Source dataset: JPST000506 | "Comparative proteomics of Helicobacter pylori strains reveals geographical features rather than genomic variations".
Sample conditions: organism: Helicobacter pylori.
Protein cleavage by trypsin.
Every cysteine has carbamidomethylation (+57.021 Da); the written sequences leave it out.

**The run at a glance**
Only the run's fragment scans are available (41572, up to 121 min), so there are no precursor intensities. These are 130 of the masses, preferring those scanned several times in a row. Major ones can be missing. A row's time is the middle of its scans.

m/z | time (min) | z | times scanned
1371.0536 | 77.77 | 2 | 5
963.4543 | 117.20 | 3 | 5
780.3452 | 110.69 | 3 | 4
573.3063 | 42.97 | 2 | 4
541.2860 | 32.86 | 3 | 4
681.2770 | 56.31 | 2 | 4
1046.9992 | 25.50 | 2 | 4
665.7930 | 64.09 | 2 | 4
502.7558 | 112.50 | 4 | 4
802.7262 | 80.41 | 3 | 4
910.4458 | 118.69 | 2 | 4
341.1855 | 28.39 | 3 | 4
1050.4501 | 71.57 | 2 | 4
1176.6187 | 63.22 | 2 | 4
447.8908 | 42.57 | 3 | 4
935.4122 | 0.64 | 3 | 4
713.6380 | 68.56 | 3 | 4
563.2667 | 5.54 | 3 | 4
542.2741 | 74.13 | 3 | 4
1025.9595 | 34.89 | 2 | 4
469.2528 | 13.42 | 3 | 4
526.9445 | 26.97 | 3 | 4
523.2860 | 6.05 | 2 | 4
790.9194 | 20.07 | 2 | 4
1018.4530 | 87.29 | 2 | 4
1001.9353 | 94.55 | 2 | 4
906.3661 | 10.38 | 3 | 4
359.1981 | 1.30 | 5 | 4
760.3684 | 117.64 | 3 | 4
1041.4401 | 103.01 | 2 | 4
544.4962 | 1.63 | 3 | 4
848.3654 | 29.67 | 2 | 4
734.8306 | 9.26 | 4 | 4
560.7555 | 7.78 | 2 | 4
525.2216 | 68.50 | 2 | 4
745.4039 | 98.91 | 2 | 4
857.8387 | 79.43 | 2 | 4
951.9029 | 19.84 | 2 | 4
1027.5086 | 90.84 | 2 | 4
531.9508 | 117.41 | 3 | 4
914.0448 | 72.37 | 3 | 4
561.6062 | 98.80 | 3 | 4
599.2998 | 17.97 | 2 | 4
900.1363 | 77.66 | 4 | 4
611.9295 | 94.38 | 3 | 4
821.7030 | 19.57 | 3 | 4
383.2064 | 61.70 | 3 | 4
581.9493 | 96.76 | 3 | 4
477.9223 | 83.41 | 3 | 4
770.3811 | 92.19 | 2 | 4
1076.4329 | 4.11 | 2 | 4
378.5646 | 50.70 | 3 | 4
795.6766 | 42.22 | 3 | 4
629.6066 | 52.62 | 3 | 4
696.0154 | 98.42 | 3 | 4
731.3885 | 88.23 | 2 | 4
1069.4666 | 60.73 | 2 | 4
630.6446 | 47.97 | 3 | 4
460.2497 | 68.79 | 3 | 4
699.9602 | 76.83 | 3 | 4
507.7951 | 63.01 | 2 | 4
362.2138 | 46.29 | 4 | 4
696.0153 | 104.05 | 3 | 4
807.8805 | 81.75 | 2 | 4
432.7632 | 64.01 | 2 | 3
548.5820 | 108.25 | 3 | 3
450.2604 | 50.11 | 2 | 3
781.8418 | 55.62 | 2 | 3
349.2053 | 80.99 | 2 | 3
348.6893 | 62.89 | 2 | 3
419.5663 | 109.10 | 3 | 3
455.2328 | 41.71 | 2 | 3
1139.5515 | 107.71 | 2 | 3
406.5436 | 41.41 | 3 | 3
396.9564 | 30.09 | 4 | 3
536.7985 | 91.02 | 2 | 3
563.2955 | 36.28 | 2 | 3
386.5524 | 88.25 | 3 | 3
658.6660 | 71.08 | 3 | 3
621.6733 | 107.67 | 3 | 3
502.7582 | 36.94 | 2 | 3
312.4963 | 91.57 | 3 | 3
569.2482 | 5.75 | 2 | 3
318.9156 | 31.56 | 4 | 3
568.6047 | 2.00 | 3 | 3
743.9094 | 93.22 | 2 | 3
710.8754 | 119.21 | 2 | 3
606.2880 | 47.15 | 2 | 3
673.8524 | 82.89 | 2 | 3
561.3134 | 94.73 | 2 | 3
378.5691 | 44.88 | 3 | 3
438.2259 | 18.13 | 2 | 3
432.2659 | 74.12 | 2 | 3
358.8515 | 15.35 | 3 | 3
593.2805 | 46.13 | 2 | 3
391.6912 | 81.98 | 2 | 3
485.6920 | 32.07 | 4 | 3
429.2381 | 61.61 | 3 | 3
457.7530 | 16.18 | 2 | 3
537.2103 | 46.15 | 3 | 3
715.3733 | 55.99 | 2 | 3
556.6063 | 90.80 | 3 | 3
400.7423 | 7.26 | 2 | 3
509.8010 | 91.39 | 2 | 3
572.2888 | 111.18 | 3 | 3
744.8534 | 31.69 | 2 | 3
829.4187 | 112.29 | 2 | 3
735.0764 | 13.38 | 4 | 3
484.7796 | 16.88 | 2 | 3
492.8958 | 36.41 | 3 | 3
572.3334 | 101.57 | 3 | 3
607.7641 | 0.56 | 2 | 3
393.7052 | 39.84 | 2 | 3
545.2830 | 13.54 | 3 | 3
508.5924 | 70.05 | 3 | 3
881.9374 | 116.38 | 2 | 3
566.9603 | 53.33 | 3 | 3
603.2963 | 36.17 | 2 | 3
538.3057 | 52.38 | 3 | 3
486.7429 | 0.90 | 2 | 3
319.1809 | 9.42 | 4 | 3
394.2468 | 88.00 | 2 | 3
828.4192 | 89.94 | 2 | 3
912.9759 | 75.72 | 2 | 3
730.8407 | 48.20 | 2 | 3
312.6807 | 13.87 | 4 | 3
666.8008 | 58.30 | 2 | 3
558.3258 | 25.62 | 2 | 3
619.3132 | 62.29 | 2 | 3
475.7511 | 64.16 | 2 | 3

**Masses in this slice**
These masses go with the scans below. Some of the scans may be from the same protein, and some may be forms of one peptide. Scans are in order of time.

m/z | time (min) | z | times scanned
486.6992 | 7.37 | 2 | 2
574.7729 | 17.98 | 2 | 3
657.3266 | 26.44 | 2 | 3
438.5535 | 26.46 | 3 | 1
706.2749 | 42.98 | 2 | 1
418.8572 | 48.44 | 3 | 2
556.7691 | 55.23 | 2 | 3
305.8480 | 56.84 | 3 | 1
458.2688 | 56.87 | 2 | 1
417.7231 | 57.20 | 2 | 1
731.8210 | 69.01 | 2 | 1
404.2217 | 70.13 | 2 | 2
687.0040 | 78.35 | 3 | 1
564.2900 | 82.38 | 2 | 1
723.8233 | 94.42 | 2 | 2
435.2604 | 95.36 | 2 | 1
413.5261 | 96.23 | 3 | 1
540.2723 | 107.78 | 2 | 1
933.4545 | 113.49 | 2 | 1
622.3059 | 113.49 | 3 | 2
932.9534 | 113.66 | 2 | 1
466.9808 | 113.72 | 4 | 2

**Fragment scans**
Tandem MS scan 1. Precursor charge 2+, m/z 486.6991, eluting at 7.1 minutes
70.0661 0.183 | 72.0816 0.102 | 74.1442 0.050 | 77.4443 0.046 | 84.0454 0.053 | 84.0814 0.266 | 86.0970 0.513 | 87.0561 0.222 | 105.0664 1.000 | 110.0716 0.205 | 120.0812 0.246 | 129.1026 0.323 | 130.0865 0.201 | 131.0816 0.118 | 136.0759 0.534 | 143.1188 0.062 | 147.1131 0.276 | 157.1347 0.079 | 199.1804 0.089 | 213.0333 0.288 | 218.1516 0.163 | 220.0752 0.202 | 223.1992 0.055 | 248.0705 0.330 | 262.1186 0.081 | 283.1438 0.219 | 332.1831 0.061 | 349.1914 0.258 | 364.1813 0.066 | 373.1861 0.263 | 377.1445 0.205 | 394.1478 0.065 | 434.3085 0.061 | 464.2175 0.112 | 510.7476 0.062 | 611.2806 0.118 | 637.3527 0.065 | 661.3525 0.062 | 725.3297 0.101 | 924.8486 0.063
ID: SCNFDMAK
Estimated confidence: secure, 99%
Not ruled out: none close
Source protein: Putative beta-lactamase HcpE (hcpE, O25021)
Matched peaks: 248.0705 b2, 129.1026 y1-H2O, 147.1131 y1, 84.0814 K-NH3 immonium, 349.1914 y3, 120.0812 F immonium, 87.0561 N immonium, 377.1445 int. NFD, 220.0752 a2, 130.0865 y1-NH3, 218.1516 y2, 611.2806 y5, 464.2175 y4, 725.3297 y6

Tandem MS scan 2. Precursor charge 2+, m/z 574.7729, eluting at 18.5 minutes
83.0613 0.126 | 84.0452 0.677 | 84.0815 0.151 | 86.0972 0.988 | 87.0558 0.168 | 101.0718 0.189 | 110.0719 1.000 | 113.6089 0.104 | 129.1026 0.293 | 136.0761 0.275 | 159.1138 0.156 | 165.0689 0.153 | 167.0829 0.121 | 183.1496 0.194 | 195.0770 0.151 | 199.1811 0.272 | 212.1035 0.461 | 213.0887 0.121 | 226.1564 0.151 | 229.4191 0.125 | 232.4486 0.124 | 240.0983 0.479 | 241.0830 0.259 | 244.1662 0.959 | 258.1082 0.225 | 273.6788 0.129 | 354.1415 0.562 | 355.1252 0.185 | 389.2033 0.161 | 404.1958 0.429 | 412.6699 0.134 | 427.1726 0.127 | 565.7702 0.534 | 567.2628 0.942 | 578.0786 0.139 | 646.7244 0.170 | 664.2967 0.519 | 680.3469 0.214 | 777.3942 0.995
ID: QENPIYCPK
Estimated confidence: secure, 99%
Not ruled out: none close
Source protein: chorismate mutase (HG562_01720, A0AAE7P683)
Matched peaks: 777.3942 y6, 86.0972 L/I immonium, 244.1662 y2, 567.2628 y4, 84.0452 E-H2O immonium, 354.1415 b3-H2O, 565.7702 parent-H2O++, 240.0983 b2-H2O, 212.1035 int. NP, 404.1958 y3, 129.1026 y1-H2O, 136.0761 Y immonium, 241.0830 b2-NH3, 258.1082 b2, 680.3469 y5, 101.0718 a1, 355.1252 b3-NH3, 87.0558 N immonium, 389.2033 y6++, 84.0815 K-NH3 immonium, 226.1564 y2-H2O

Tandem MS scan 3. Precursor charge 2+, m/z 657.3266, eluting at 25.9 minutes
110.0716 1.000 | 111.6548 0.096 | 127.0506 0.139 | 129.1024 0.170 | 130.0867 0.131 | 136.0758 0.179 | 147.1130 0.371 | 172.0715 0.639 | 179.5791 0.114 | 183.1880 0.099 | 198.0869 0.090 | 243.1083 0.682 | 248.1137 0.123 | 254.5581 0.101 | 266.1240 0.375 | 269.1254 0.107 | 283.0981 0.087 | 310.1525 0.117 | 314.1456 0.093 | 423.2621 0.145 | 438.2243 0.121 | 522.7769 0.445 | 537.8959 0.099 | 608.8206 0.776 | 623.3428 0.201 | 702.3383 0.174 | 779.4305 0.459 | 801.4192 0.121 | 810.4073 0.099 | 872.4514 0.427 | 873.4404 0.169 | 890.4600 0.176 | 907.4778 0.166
ID: GNAAQAVTYYQK
Estimated confidence: secure, 99%
Not ruled out: none close
Source protein: a variant or close relative of Putative beta-lactamase HcpE (hcpE, O25021)
Matched peaks: 243.1083 b3, 172.0715 b2, 872.4514 y7, 147.1130 y1, 136.0758 Y immonium, 702.3383 y5, 129.1024 y1-H2O, 130.0867 y1-NH3, 801.4192 y6, 314.1456 b4

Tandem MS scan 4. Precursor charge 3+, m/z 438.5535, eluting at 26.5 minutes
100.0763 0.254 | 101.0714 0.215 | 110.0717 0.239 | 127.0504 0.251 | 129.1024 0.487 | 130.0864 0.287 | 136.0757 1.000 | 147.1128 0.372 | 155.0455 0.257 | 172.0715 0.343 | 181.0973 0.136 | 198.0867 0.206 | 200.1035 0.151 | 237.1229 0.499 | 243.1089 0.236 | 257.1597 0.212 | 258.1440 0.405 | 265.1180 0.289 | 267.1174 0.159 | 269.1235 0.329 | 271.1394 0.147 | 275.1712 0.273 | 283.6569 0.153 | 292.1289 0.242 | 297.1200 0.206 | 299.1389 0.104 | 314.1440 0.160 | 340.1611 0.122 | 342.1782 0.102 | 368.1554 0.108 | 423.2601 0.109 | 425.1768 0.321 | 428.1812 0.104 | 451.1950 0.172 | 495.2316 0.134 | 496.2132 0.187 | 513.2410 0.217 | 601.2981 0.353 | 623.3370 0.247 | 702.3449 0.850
Same neutral mass as scan 3, at another charge. Recurring here: that scan's b2, b3, b4, y1 and y5.
ID: GNAAQAVTYYQK
Estimated confidence: secure, 99%
Not ruled out: none close
Source protein: a variant or close relative of Putative beta-lactamase HcpE (hcpE, O25021)
Matched peaks: 136.0757 Y immonium, 702.3449 y5, 237.1229 int. TY-CO, 129.1024 y1-H2O, 258.1440 y2-NH3, 147.1128 y1, 601.2981 y4, 172.0715 b2, 425.1768 b5-NH3, 265.1180 int. TY, 130.0864 y1-NH3, 275.1712 y2, 155.0455 b2-NH3, 292.1289 int. YQ, 243.1089 b3, 513.2410 b6, 101.0714 Q immonium, 257.1597 y2-H2O, 297.1200 b4-NH3, 496.2132 b6-NH3, 314.1440 b4, 200.1035 int. AQ, 271.1394 int. AAQ, 495.2316 b6-H2O, 428.1812 int. TYY, 342.1782 int. AAQA

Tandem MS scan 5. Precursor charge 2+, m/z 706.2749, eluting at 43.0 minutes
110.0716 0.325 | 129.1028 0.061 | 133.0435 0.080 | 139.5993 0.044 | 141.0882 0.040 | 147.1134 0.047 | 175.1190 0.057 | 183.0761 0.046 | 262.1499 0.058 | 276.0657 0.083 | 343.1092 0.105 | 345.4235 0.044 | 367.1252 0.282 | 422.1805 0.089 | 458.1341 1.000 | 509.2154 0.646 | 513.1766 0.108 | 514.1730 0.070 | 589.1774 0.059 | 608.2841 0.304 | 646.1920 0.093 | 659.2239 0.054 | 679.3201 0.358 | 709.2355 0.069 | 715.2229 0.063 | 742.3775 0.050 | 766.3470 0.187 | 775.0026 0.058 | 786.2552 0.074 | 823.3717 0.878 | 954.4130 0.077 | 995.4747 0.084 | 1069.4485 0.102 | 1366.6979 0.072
ID: [Gln->pyro-Glu]-QACDMGSAVSCSR
Estimated confidence: secure, 99%
Not ruled out: none close
Source protein: Putative beta-lactamase HcpE (hcpE, O25021)
Matched peaks: 458.1341 b4, 823.3717 y8, 509.2154 y4, 679.3201 y6, 608.2841 y5, 766.3470 y7, 343.1092 b3, 1069.4485 y10, 646.1920 b6, 422.1805 y3, 276.0657 int. CD, 133.0435 C(cam) immonium, 954.4130 y9, 786.2552 b8-H2O, 715.2229 b7-H2O, 589.1774 b5, 262.1499 y2, 175.1190 y1, 183.0761 b2

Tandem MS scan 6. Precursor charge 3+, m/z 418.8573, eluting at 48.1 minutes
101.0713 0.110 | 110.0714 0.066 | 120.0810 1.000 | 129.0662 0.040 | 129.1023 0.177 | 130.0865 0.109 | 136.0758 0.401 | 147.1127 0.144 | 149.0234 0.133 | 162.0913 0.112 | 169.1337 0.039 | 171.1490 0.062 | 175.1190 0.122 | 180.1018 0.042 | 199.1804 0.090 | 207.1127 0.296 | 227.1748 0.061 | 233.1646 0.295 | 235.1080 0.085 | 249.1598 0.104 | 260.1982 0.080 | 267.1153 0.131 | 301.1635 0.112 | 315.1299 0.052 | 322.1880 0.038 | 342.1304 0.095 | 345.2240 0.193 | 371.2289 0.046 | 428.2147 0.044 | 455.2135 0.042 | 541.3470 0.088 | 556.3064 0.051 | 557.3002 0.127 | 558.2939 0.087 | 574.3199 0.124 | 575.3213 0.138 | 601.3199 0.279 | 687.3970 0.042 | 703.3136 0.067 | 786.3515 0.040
ID: GAYLM[Oxidation]DEHFR
Estimated confidence: probable, 90%
Not ruled out: none close
Source protein: Glucose-6-phosphate isomerase (pgi, O25781)
Matched peaks: 120.0810 F immonium, 136.0758 Y immonium, 175.1190 y1, 101.0713 a2, 703.3136 y5, 110.0714 H immonium, 786.3515 y6-CH4SO, 129.0662 b2, 322.1880 y2

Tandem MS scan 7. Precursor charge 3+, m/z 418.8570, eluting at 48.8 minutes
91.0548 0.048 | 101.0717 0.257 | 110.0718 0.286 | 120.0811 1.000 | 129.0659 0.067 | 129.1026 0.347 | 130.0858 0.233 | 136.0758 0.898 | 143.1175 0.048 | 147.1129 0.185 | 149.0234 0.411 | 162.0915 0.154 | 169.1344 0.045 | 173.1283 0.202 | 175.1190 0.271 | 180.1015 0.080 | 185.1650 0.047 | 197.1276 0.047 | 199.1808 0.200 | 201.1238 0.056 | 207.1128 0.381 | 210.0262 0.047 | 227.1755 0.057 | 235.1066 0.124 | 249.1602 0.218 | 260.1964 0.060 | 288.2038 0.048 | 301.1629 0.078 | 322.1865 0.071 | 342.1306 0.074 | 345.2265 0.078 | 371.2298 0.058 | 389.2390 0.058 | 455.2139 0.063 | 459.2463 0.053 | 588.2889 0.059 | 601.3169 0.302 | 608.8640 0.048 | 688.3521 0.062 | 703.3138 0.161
Same precursor as scan 6. Recurring here: scan 6's b2, y1, y2 and y5.
ID: GAYLM[Oxidation]DEHFR
Estimated confidence: secure, 99%
Not ruled out: none close
Source protein: Glucose-6-phosphate isomerase (pgi, O25781)
Matched peaks: 120.0811 F immonium, 136.0758 Y immonium, 207.1128 int. AY-CO, 110.0718 H immonium, 175.1190 y1, 101.0717 a2, 703.3138 y5, 235.1066 int. AY, 322.1865 y2, 129.0659 b2, 588.2889 y4, 459.2463 y3

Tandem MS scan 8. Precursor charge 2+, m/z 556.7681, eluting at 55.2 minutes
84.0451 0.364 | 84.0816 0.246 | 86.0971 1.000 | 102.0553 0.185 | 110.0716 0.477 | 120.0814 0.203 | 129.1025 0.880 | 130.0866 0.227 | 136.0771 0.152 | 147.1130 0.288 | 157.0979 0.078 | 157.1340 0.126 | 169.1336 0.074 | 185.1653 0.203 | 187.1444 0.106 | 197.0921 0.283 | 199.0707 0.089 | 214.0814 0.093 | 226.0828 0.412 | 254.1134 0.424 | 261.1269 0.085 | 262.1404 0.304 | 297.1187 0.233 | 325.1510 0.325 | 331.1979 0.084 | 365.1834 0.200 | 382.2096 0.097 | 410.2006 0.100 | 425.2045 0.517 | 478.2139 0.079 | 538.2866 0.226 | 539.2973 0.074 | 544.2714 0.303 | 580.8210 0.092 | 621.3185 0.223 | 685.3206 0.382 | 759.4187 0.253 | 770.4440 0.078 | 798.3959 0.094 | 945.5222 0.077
ID: ENAIM[Oxidation]IYDK
Estimated confidence: uncertain, 50%
Not ruled out: ENALM[Oxidation]IYDK [uncertain, 50%]
The sequence fits with Ile and with Leu.
Source protein: Putative beta-lactamase HcpE (hcpE, O25021)
Matched peaks, taking the likeliest candidate: 86.0971 L/I immonium, 129.1025 y1-H2O, 425.2045 y3, 226.0828 b2-H2O, 685.3206 y5, 84.0451 E-H2O immonium, 262.1404 y2, 147.1130 y1, 84.0816 K-NH3 immonium, 297.1187 b3-H2O, 130.0866 y1-NH3, 538.2866 y4, 102.0553 a1, 136.0771 Y immonium, 410.2006 b4-H2O, 798.3959 y6, 261.1269 int. IM[Oxidation]

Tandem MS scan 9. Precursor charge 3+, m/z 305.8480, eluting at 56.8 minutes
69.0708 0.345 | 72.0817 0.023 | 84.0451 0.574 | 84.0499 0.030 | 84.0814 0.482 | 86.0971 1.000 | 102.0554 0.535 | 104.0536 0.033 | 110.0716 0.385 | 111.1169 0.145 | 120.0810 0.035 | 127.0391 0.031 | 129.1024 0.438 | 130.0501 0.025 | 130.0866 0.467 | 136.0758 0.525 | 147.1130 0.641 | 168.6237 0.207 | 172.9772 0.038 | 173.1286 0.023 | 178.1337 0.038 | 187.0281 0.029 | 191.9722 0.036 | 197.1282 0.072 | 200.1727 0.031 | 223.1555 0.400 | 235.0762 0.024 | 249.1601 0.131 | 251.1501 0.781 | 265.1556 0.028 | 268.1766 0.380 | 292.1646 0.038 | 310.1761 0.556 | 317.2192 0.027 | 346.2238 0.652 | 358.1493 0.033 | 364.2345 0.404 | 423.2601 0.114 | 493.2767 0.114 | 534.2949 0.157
ID: HLIELYK
Estimated confidence: secure, 99%
Not ruled out: none close
Source protein: Glucose-6-phosphate isomerase (pgi, O25781)
Matched peaks: 86.0971 L/I immonium, 251.1501 b2, 346.2238 b3-H2O, 147.1130 y1, 84.0451 E-H2O immonium, 310.1761 y2, 102.0554 E immonium, 136.0758 Y immonium, 84.0814 K-NH3 immonium, 130.0866 y1-NH3, 129.1024 y1-H2O, 364.2345 b3, 223.1555 a2, 110.0716 H immonium, 534.2949 y4-H2O, 493.2767 b4, 423.2601 y3, 292.1646 y2-H2O

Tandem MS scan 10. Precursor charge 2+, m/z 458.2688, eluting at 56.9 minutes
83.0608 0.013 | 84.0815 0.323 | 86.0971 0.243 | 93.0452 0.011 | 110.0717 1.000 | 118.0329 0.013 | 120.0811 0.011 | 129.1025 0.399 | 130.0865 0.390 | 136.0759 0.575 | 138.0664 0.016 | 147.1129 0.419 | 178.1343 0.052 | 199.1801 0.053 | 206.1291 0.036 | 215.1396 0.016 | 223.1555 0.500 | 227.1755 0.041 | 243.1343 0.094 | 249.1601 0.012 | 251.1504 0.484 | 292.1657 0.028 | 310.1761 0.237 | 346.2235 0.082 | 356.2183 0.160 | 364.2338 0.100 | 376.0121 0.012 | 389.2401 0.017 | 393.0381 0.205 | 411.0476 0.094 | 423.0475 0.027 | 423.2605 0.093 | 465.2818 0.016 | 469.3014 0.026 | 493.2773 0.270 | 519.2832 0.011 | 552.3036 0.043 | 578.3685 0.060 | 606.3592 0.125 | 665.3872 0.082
The same neutral mass as scan 9, in a different charge state and at about the same time. Recurring here: scan 9's b2, b3, b4, y1, y2 and y3.
ID: HLIELYK
Estimated confidence: secure, 99%
Not ruled out: none close
Source protein: Glucose-6-phosphate isomerase (pgi, O25781)
Matched peaks: 110.0717 H immonium, 136.0759 Y immonium, 223.1555 a2, 251.1504 b2, 147.1129 y1, 129.1025 y1-H2O, 130.0865 y1-NH3, 84.0815 K-NH3 immonium, 493.2773 b4, 86.0971 L/I immonium, 310.1761 y2, 356.2183 int. LIE, 606.3592 b5, 364.2338 b3, 243.1343 int. IE, 423.2605 y3, 346.2235 b3-H2O, 665.3872 y5, 578.3685 a5, 199.1801 int. LI-CO, 552.3036 y4, 227.1755 int. LI, 292.1657 y2-H2O, 469.3014 int. LIEL, 215.1396 int. IE-CO, 465.2818 a4, 519.2832 int. IELY

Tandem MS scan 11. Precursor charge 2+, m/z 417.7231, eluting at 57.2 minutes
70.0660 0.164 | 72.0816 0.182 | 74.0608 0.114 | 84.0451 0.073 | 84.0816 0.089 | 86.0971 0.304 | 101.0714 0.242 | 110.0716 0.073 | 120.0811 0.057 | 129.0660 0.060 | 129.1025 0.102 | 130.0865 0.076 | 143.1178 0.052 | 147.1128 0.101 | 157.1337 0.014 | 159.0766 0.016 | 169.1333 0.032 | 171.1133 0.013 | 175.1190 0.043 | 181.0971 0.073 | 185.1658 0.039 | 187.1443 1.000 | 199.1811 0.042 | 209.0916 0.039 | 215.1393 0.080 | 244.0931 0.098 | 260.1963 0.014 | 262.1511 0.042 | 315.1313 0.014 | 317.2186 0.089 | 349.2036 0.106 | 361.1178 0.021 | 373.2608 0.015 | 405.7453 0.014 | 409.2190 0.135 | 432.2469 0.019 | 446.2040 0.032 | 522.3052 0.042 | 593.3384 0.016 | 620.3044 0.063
ID: TLGMDGLK
Estimated confidence: secure, 99%
Not ruled out: none close
Source protein: ABC transporter permease (HG562_03190, A0AAE7P6K7)
Matched peaks: 187.1443 a2, 86.0971 L/I immonium, 74.0608 a1, 129.1025 y1-H2O, 147.1128 y1, 317.2186 y3, 84.0816 K-NH3 immonium, 215.1393 b2, 130.0865 y1-NH3, 620.3044 y6, 143.1178 int. LG-CO, 361.1178 int. GMDG, 432.2469 y4, 260.1963 y2, 171.1133 int. LG
Likely co-fragmented peptide: GADALFSR, charge 2, m/z 418.72; its peaks: 129.0660 b2, 175.1190 y1, 244.0931 b3, 262.1511 y2, 315.1313 b4, 409.2190 y3, 522.3052 y4, 593.3384 y5

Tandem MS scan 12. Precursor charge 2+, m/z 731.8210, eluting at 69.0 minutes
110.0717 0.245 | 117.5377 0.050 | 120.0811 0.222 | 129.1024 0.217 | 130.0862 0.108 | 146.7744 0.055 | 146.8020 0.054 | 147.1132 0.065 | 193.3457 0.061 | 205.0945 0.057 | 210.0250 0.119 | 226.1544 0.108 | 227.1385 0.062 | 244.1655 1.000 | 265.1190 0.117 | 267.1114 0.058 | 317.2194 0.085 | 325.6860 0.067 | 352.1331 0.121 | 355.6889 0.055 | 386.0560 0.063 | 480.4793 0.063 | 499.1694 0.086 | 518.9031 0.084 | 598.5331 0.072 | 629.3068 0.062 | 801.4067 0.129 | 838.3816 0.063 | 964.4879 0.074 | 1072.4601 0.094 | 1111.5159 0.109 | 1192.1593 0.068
ID: M[Oxidation]GFM[Oxidation]YSQGDAVPK
Estimated confidence: probable, 90%
Not ruled out: none close
Source protein: Putative beta-lactamase HcpE (hcpE, O25021)
Matched peaks: 244.1655 y2, 120.0811 F immonium, 129.1024 y1-H2O, 801.4067 y8, 352.1331 b3, 1111.5159 y10, 226.1544 y2-H2O, 130.0862 y1-NH3, 499.1694 b4, 964.4879 y9, 147.1132 y1, 227.1385 y2-NH3

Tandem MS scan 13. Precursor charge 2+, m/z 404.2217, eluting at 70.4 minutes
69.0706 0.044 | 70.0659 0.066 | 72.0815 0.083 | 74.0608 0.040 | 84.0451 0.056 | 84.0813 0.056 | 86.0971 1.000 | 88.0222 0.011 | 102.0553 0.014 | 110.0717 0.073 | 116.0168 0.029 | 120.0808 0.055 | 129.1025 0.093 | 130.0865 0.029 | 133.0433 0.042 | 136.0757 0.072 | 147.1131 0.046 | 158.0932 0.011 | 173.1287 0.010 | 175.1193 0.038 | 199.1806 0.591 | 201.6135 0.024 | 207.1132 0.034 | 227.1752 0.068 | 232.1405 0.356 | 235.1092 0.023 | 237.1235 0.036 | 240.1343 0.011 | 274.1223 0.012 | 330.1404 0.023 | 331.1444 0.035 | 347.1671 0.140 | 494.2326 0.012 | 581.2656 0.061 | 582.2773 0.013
ID: LISGDFR
Estimated confidence: favoured, 70%
Not ruled out: other [outside chance, 30%]
Source protein: Toprim domain-containing protein (RGC53_08000, A0AAW8XJT6), if the peptide is right
Matched peaks: 86.0971 L/I immonium, 199.1806 a2, 227.1752 b2, 581.2656 y5, 120.0808 F immonium, 175.1193 y1, 494.2326 y4, 158.0932 y1-NH3

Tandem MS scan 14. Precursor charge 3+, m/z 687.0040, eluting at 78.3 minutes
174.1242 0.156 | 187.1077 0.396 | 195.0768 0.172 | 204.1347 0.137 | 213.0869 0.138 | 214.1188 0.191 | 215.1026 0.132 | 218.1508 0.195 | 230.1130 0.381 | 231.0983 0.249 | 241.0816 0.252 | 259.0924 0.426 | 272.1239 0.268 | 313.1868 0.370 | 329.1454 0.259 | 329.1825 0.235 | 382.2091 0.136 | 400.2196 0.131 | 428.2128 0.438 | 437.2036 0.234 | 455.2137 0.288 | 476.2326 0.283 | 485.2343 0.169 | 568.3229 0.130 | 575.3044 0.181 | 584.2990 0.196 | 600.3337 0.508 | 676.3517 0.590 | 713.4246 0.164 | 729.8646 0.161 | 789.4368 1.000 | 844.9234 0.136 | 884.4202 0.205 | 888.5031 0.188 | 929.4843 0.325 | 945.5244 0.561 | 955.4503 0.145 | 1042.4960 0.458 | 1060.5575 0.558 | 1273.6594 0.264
ID: no confident match

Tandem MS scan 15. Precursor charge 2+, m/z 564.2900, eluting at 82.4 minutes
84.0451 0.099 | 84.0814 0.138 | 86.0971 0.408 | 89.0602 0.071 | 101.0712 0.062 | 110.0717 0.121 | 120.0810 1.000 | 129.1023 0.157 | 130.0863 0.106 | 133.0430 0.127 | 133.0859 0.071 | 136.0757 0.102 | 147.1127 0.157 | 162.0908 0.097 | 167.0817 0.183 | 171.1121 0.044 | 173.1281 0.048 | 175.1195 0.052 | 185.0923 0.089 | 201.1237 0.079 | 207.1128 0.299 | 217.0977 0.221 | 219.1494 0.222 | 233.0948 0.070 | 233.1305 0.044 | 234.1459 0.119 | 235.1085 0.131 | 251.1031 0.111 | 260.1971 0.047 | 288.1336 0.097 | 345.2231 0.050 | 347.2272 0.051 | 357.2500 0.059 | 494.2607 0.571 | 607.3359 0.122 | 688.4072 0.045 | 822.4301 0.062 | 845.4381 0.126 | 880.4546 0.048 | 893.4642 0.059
ID: FSASQIPYSK
Estimated confidence: secure, 99%
Not ruled out: none close
Source protein: shikimate dehydrogenase (NADP(+)) (HGK51_05970, A0ABD7CDP3)
Matched peaks: 120.0810 F immonium, 494.2607 y4, 86.0971 L/I immonium, 207.1128 a2, 217.0977 b2-H2O, 147.1127 y1, 129.1023 y1-H2O, 84.0814 K-NH3 immonium, 235.1085 b2, 607.3359 y5, 234.1459 y2, 251.1031 int. YS, 130.0863 y1-NH3, 136.0757 Y immonium, 84.0451 Q-NH3 immonium, 288.1336 b3-H2O, 822.4301 y7, 101.0712 Q immonium, 893.4642 y8

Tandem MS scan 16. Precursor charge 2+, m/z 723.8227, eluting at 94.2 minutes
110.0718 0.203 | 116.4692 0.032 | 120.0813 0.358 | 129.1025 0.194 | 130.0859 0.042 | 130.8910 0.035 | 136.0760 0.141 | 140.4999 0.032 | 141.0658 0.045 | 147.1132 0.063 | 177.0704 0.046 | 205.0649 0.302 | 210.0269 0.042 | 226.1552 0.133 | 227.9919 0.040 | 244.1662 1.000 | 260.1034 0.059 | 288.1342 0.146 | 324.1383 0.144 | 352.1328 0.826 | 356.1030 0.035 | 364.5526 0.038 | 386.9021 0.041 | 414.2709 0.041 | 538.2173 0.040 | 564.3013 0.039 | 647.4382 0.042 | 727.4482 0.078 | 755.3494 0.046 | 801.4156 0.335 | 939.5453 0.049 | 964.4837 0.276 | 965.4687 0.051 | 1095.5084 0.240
Relative to scan 12, this peptide measures about 16.00 Da lighter. The peaks in common include that scan's b3, y1, y2, y8 and y9. Moved by the same mass: that scan's y10 to 1095.5084.
ID: M[Oxidation]GFMYSQGDAVPK
Estimated confidence: secure, 99%
Not ruled out: none close
Source protein: Putative beta-lactamase HcpE (hcpE, O25021)
Matched peaks: 244.1662 y2, 352.1328 b3, 120.0813 F immonium, 801.4156 y8, 205.0649 b2, 964.4837 y9, 1095.5084 y10, 129.1025 y1-H2O, 288.1342 b3-CH4SO, 324.1383 a3, 136.0760 Y immonium, 226.1552 y2-H2O, 147.1132 y1, 177.0704 a2, 141.0658 b2-CH4SO, 130.0859 y1-NH3, 414.2709 y4

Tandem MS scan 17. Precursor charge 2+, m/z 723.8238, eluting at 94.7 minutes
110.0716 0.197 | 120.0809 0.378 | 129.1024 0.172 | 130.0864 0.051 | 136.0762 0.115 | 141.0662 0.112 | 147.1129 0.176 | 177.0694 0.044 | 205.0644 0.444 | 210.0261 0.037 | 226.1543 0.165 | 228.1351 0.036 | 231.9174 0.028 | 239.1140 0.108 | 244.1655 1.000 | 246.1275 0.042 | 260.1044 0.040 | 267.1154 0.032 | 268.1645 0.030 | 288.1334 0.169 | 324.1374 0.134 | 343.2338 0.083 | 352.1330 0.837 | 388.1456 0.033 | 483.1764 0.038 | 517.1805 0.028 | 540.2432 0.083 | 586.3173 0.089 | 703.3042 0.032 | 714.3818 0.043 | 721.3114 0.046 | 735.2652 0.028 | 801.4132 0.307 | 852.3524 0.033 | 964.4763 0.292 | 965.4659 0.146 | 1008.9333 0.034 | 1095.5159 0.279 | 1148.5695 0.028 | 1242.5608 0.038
The same precursor as scan 16. The peaks in common include that scan's b2, b3, y1, y2, y8, y9 and y10.
ID: M[Oxidation]GFMYSQGDAVPK
Estimated confidence: secure, 99%
Not ruled out: none close
Source protein: Putative beta-lactamase HcpE (hcpE, O25021)
Matched peaks: 244.1655 y2, 352.1330 b3, 205.0644 b2, 120.0809 F immonium, 801.4132 y8, 964.4763 y9, 1095.5159 y10, 147.1129 y1, 129.1024 y1-H2O, 288.1334 b3-CH4SO, 226.1543 y2-H2O, 324.1374 a3, 136.0762 Y immonium, 141.0662 b2-CH4SO, 586.3173 y6, 343.2338 y3, 130.0864 y1-NH3, 177.0694 a2, 714.3818 y7, 483.1764 b4, 388.1456 int. SQGD, 268.1645 int. AVP

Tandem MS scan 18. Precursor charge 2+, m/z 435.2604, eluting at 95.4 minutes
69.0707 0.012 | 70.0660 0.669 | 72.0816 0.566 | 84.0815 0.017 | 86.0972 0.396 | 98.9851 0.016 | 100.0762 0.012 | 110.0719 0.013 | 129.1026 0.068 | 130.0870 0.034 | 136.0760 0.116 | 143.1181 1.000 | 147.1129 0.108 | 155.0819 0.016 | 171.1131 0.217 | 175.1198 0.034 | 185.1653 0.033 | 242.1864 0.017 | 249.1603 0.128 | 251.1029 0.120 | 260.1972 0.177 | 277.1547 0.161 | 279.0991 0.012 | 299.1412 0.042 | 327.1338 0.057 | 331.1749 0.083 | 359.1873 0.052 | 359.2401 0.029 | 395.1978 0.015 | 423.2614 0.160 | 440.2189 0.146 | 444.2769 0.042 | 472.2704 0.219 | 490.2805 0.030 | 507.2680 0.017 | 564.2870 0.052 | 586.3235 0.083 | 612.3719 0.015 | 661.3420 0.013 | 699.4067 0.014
ID: AVIYYLK
Estimated confidence: secure, 99%
Not ruled out: none close
Source protein: Putative beta-lactamase HcpE (hcpE, O25021)
Matched peaks: 143.1181 a2, 72.0816 V immonium, 86.0972 L/I immonium, 171.1131 b2, 260.1972 y2, 277.1547 int. IY, 423.2614 y3, 440.2189 int. IYY, 249.1603 int. IY-CO, 136.0760 Y immonium, 147.1129 y1, 586.3235 y4, 129.1026 y1-H2O, 327.1338 int. YY, 299.1412 int. YY-CO, 130.0870 y1-NH3, 242.1864 y2-H2O, 84.0815 K-NH3 immonium, 699.4067 y5
Likely co-fragmented peptide: RMALPAPGFNAR, charge 3, m/z 434.24; its peaks: 175.1198 y1, 359.1873 b3, 472.2704 b4, 507.2680 y4, 564.2870 y5, 661.3420 y6

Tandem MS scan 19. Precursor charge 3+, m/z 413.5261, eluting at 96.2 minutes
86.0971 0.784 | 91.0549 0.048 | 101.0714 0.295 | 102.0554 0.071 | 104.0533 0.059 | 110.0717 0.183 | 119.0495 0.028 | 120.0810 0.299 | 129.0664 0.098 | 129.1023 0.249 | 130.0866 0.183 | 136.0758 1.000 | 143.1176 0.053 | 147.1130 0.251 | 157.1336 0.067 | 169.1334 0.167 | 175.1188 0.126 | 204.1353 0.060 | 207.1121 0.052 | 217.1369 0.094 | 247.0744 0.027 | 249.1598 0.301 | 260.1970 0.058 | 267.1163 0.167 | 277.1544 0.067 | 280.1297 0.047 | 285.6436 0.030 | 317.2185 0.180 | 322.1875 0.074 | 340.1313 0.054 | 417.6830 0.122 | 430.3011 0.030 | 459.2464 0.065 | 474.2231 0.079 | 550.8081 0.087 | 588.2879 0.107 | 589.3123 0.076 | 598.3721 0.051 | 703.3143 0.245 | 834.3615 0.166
Compared with scan 7, this peptide measures about 15.99 Da lighter. Recurring here: scan 7's b2, y1, y2, y3, y4 and y5.
ID: GAYLMDEHFR
Estimated confidence: secure, 99%
Not ruled out: none close
Source protein: Glucose-6-phosphate isomerase (pgi, O25781)
Matched peaks: 136.0758 Y immonium, 86.0971 L/I immonium, 249.1598 int. YL-CO, 120.0810 F immonium, 101.0714 a2, 703.3143 y5, 110.0717 H immonium, 834.3615 y6, 175.1188 y1, 417.6830 y6++, 588.2879 y4, 129.0664 b2, 474.2231 y7++, 322.1875 y2, 102.0554 E immonium, 277.1544 int. YL, 459.2464 y3, 104.0533 M immonium, 285.6436 y4-H2O++, 247.0744 int. MD

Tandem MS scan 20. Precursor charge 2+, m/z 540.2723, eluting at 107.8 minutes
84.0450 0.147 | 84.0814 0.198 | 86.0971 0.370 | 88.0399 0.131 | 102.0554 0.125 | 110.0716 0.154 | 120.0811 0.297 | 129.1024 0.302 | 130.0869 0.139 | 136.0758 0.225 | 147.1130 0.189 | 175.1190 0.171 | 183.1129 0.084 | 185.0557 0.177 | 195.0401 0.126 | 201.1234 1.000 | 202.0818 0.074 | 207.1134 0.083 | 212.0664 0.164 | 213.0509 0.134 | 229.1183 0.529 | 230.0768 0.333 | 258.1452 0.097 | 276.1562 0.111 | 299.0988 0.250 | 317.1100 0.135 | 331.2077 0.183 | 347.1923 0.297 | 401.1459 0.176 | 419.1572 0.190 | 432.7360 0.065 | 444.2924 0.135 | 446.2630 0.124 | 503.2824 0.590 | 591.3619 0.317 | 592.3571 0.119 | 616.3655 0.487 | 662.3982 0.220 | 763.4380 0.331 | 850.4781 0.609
ID: DNSFLGVAEK
Estimated confidence: secure, 99%
Not ruled out: none close
Source protein: Putative beta-lactamase HcpE (hcpE, O25021)
Matched peaks: 850.4781 y8, 503.2824 y5, 616.3655 y6, 86.0971 L/I immonium, 230.0768 b2, 763.4380 y7, 129.1024 y1-H2O, 347.1923 y3, 120.0811 F immonium, 299.0988 b3-H2O, 84.0814 K-NH3 immonium, 147.1130 y1, 212.0664 b2-H2O, 84.0450 E-H2O immonium, 130.0869 y1-NH3, 317.1100 b3, 213.0509 b2-NH3, 88.0399 a1, 102.0554 E immonium, 446.2630 y4, 276.1562 y2, 258.1452 y2-H2O, 202.0818 a2

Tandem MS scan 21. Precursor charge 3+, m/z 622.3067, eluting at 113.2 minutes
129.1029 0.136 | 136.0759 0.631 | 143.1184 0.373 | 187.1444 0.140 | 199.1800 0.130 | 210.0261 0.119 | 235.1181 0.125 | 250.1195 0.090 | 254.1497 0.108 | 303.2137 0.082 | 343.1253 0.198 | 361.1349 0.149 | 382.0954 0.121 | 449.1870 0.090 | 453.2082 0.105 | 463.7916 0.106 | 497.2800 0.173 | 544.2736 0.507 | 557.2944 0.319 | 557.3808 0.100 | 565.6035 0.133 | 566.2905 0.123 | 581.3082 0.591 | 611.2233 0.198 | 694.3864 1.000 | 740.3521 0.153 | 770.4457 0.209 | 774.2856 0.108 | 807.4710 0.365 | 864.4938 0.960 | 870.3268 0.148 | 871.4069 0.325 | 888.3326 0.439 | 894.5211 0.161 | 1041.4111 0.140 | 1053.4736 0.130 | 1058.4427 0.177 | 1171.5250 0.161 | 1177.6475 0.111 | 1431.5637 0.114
ID: HPESCYNLGIIYDRK
Estimated confidence: secure, 99%
Not ruled out: none close
Source protein: Putative beta-lactamase HcpE (hcpE, O25021)
Matched peaks: 694.3864 y5, 864.4938 y7, 136.0759 Y immonium, 581.3082 y4, 888.3326 b7, 807.4710 y6, 611.2233 b5, 1058.4427 b9, 1171.5250 b10, 870.3268 b7-H2O, 1041.4111 b9-NH3, 129.1029 y1-H2O, 235.1181 b2, 774.2856 b6, 303.2137 y2

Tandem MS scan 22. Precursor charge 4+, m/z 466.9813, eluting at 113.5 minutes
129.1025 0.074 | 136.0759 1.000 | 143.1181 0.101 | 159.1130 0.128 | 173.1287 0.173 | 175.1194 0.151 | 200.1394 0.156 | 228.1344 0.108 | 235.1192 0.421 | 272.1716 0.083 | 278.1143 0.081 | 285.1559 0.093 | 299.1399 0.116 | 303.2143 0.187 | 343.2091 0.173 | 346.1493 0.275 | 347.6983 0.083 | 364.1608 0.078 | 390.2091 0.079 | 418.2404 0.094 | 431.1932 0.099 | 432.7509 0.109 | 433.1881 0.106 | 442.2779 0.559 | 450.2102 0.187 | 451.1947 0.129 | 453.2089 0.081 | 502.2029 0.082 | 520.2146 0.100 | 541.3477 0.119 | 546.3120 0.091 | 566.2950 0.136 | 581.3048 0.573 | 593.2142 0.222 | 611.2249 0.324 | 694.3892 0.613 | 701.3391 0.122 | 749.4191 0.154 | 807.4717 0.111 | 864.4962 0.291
Same neutral mass as scan 21, in a different charge state and at about the same time. Shared peaks include that scan's b2, b5, y2, y4, y5, y6 and y7.
ID: HPESCYNLGIIYDRK
Estimated confidence: secure, 99%
Not ruled out: none close
Source protein: Putative beta-lactamase HcpE (hcpE, O25021)
Matched peaks: 136.0759 Y immonium, 694.3892 y5, 581.3048 y4, 235.1192 b2, 611.2249 b5, 864.4962 y7, 346.1493 b3-H2O, 593.2142 b5-H2O, 303.2143 y2, 200.1394 int. NL-CO, 451.1947 b4, 807.4717 y6, 432.7509 y7++, 228.1344 int. NL, 433.1881 b4-H2O, 418.2404 y3, 285.1559 int. NLG, 546.3120 y9++, 347.6983 y5++, 278.1143 int. YN, 364.1608 b3, 129.1025 y1-H2O

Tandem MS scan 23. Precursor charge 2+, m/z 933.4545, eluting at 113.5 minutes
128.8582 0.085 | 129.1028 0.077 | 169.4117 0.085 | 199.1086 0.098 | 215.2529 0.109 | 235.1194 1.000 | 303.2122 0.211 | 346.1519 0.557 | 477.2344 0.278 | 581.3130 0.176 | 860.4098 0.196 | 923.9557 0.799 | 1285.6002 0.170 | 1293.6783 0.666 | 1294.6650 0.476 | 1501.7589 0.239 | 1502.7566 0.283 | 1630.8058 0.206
ID: HPESCYNLGIIYDRK isolated at M+1
Estimated confidence: probable, 90%
Not ruled out: none close
Source protein: Putative beta-lactamase HcpE (hcpE, O25021)
Matched peaks: 235.1194 b2, 923.9557 parent-H2O++, 346.1519 b3-H2O, 1502.7566 y12 M+1, 1501.7589 y12, 303.2122 y2, 1630.8058 y13, 581.3130 y4, 129.1028 y1-H2O

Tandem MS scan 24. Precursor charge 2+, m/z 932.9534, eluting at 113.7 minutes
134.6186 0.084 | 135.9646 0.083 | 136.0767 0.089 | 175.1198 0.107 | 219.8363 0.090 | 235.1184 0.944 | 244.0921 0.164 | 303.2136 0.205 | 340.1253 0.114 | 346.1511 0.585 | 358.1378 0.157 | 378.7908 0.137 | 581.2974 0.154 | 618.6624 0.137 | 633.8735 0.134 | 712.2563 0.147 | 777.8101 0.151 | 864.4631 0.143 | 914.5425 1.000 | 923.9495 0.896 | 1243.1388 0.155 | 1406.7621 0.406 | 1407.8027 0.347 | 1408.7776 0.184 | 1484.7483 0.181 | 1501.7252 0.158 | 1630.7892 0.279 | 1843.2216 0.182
Same neutral mass as scan 22, at another charge and at about the same time. Shared peaks include scan 22's b2, y2 and y4.
ID: HPESCYNLGIIYDRK
Estimated confidence: probable, 90%
Not ruled out: none close
Source protein: Putative beta-lactamase HcpE (hcpE, O25021)
Matched peaks: 235.1184 b2, 923.9495 parent-H2O++, 346.1511 b3-H2O, 1630.7892 y13, 303.2136 y2, 1501.7252 y12, 581.2974 y4, 136.0767 Y immonium

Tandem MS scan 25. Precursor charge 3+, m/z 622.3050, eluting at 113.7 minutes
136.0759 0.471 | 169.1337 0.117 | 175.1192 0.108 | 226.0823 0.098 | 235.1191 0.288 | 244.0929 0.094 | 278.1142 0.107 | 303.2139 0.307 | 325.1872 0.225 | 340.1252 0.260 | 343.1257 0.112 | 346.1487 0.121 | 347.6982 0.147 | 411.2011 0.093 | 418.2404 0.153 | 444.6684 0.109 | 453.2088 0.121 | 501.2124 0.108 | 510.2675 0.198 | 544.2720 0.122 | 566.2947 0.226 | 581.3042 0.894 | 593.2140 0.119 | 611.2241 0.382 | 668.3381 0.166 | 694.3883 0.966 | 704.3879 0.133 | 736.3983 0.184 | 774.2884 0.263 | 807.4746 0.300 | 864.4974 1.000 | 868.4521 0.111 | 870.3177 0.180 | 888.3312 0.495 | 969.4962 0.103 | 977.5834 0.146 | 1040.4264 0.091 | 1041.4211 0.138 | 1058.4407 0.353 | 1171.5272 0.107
The same neutral mass as scan 24, in a different charge state and at about the same time. The peaks in common include scan 24's b2, y2 and y4.
ID: HPESCYNLGIIYDRK
Estimated confidence: secure, 99%
Not ruled out: none close
Source protein: Putative beta-lactamase HcpE (hcpE, O25021)
Matched peaks: 864.4974 y7, 694.3883 y5, 581.3042 y4, 888.3312 b7, 136.0759 Y immonium, 611.2241 b5, 1058.4407 b9, 303.2139 y2, 807.4746 y6, 235.1191 b2, 774.2884 b6, 870.3177 b7-H2O, 418.2404 y3, 347.6982 y5++, 977.5834 y8, 1041.4211 b9-NH3, 544.2720 y13+++, 346.1487 b3-H2O, 593.2140 b5-H2O, 444.6684 b7++, 501.2124 b8++, 278.1142 int. YN, 1171.5272 b10, 1040.4264 b9-H2O

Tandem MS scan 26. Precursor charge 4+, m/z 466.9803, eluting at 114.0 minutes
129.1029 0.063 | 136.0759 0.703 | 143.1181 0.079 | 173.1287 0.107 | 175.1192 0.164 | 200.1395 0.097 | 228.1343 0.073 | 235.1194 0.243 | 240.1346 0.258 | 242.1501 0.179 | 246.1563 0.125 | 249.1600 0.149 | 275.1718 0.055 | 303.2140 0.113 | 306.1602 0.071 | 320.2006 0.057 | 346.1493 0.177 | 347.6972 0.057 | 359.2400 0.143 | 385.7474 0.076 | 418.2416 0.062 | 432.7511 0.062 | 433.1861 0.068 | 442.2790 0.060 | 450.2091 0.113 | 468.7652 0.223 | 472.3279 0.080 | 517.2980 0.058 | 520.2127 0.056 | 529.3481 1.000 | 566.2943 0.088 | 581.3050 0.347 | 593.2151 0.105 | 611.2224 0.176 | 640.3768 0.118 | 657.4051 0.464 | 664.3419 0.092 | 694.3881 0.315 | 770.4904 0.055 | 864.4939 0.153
The same neutral mass as scan 24, at another charge and at about the same time. The peaks in common include that scan's b2, y2 and y4.
ID: HPESCYNLGIIYDRK
Estimated confidence: secure, 99%
Not ruled out: none close
Source protein: Putative beta-lactamase HcpE (hcpE, O25021)
Matched peaks: 136.0759 Y immonium, 581.3050 y4, 694.3881 y5, 235.1194 b2, 346.1493 b3-H2O, 611.2224 b5, 864.4939 y7, 303.2140 y2, 593.2151 b5-H2O, 433.1861 b4-H2O, 129.1029 y1-H2O, 418.2416 y3, 432.7511 y7++, 347.6972 y5++

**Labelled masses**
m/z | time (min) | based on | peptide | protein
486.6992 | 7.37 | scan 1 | SCNFDMAK | hcpE
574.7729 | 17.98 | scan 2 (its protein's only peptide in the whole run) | QENPIYCPK | chorismate mutase (A0AAE7P683) (rests on one peptide)
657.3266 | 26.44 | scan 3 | GNAAQAVTYYQK | a variant or close relative of hcpE
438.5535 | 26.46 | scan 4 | GNAAQAVTYYQK | a variant or close relative of hcpE
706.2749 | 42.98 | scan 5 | [Gln->pyro-Glu]-QACDMGSAVSCSR | hcpE
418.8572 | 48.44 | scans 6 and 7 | GAYLM[Oxidation]DEHFR | pgi
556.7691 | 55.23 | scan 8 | ENAIM[Oxidation]IYDK (I or L uncertain) | hcpE
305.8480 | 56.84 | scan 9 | HLIELYK | pgi
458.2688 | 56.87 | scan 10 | HLIELYK | pgi
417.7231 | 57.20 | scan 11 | TLGMDGLK | ABC transporter permease (A0AAE7P6K7)
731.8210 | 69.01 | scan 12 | M[Oxidation]GFM[Oxidation]YSQGDAVPK | hcpE
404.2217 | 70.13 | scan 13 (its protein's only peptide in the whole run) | LISGDFR (uncertain) | Toprim domain-containing protein (A0AAW8XJT6), if the peptide is right (rests on one peptide)
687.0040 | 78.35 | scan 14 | not assigned | -
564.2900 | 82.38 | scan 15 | FSASQIPYSK | shikimate dehydrogenase (NADP(+)) (A0ABD7CDP3)
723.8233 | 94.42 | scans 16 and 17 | M[Oxidation]GFMYSQGDAVPK | hcpE
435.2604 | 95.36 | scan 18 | AVIYYLK | hcpE
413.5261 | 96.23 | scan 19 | GAYLMDEHFR | pgi
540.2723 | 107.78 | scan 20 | DNSFLGVAEK | hcpE
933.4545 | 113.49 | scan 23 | HPESCYNLGIIYDRK isolated at M+1 | hcpE
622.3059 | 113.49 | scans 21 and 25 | HPESCYNLGIIYDRK | hcpE
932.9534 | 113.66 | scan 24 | HPESCYNLGIIYDRK | hcpE
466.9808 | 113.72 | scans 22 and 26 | HPESCYNLGIIYDRK | hcpE

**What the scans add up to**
- Scans 1, 3, 4, 5, 8, 12, 16, 17, 18, 20, 21, 22, 23, 24, 25 and 26: 8 peptides of Putative beta-lactamase HcpE (hcpE, O25021) or of its close relatives.
- Scans 6, 7, 9, 10 and 19: 2 peptides of Glucose-6-phosphate isomerase (pgi, O25781). These scans cover residues 292-301 and 535-541 of its 545 residues.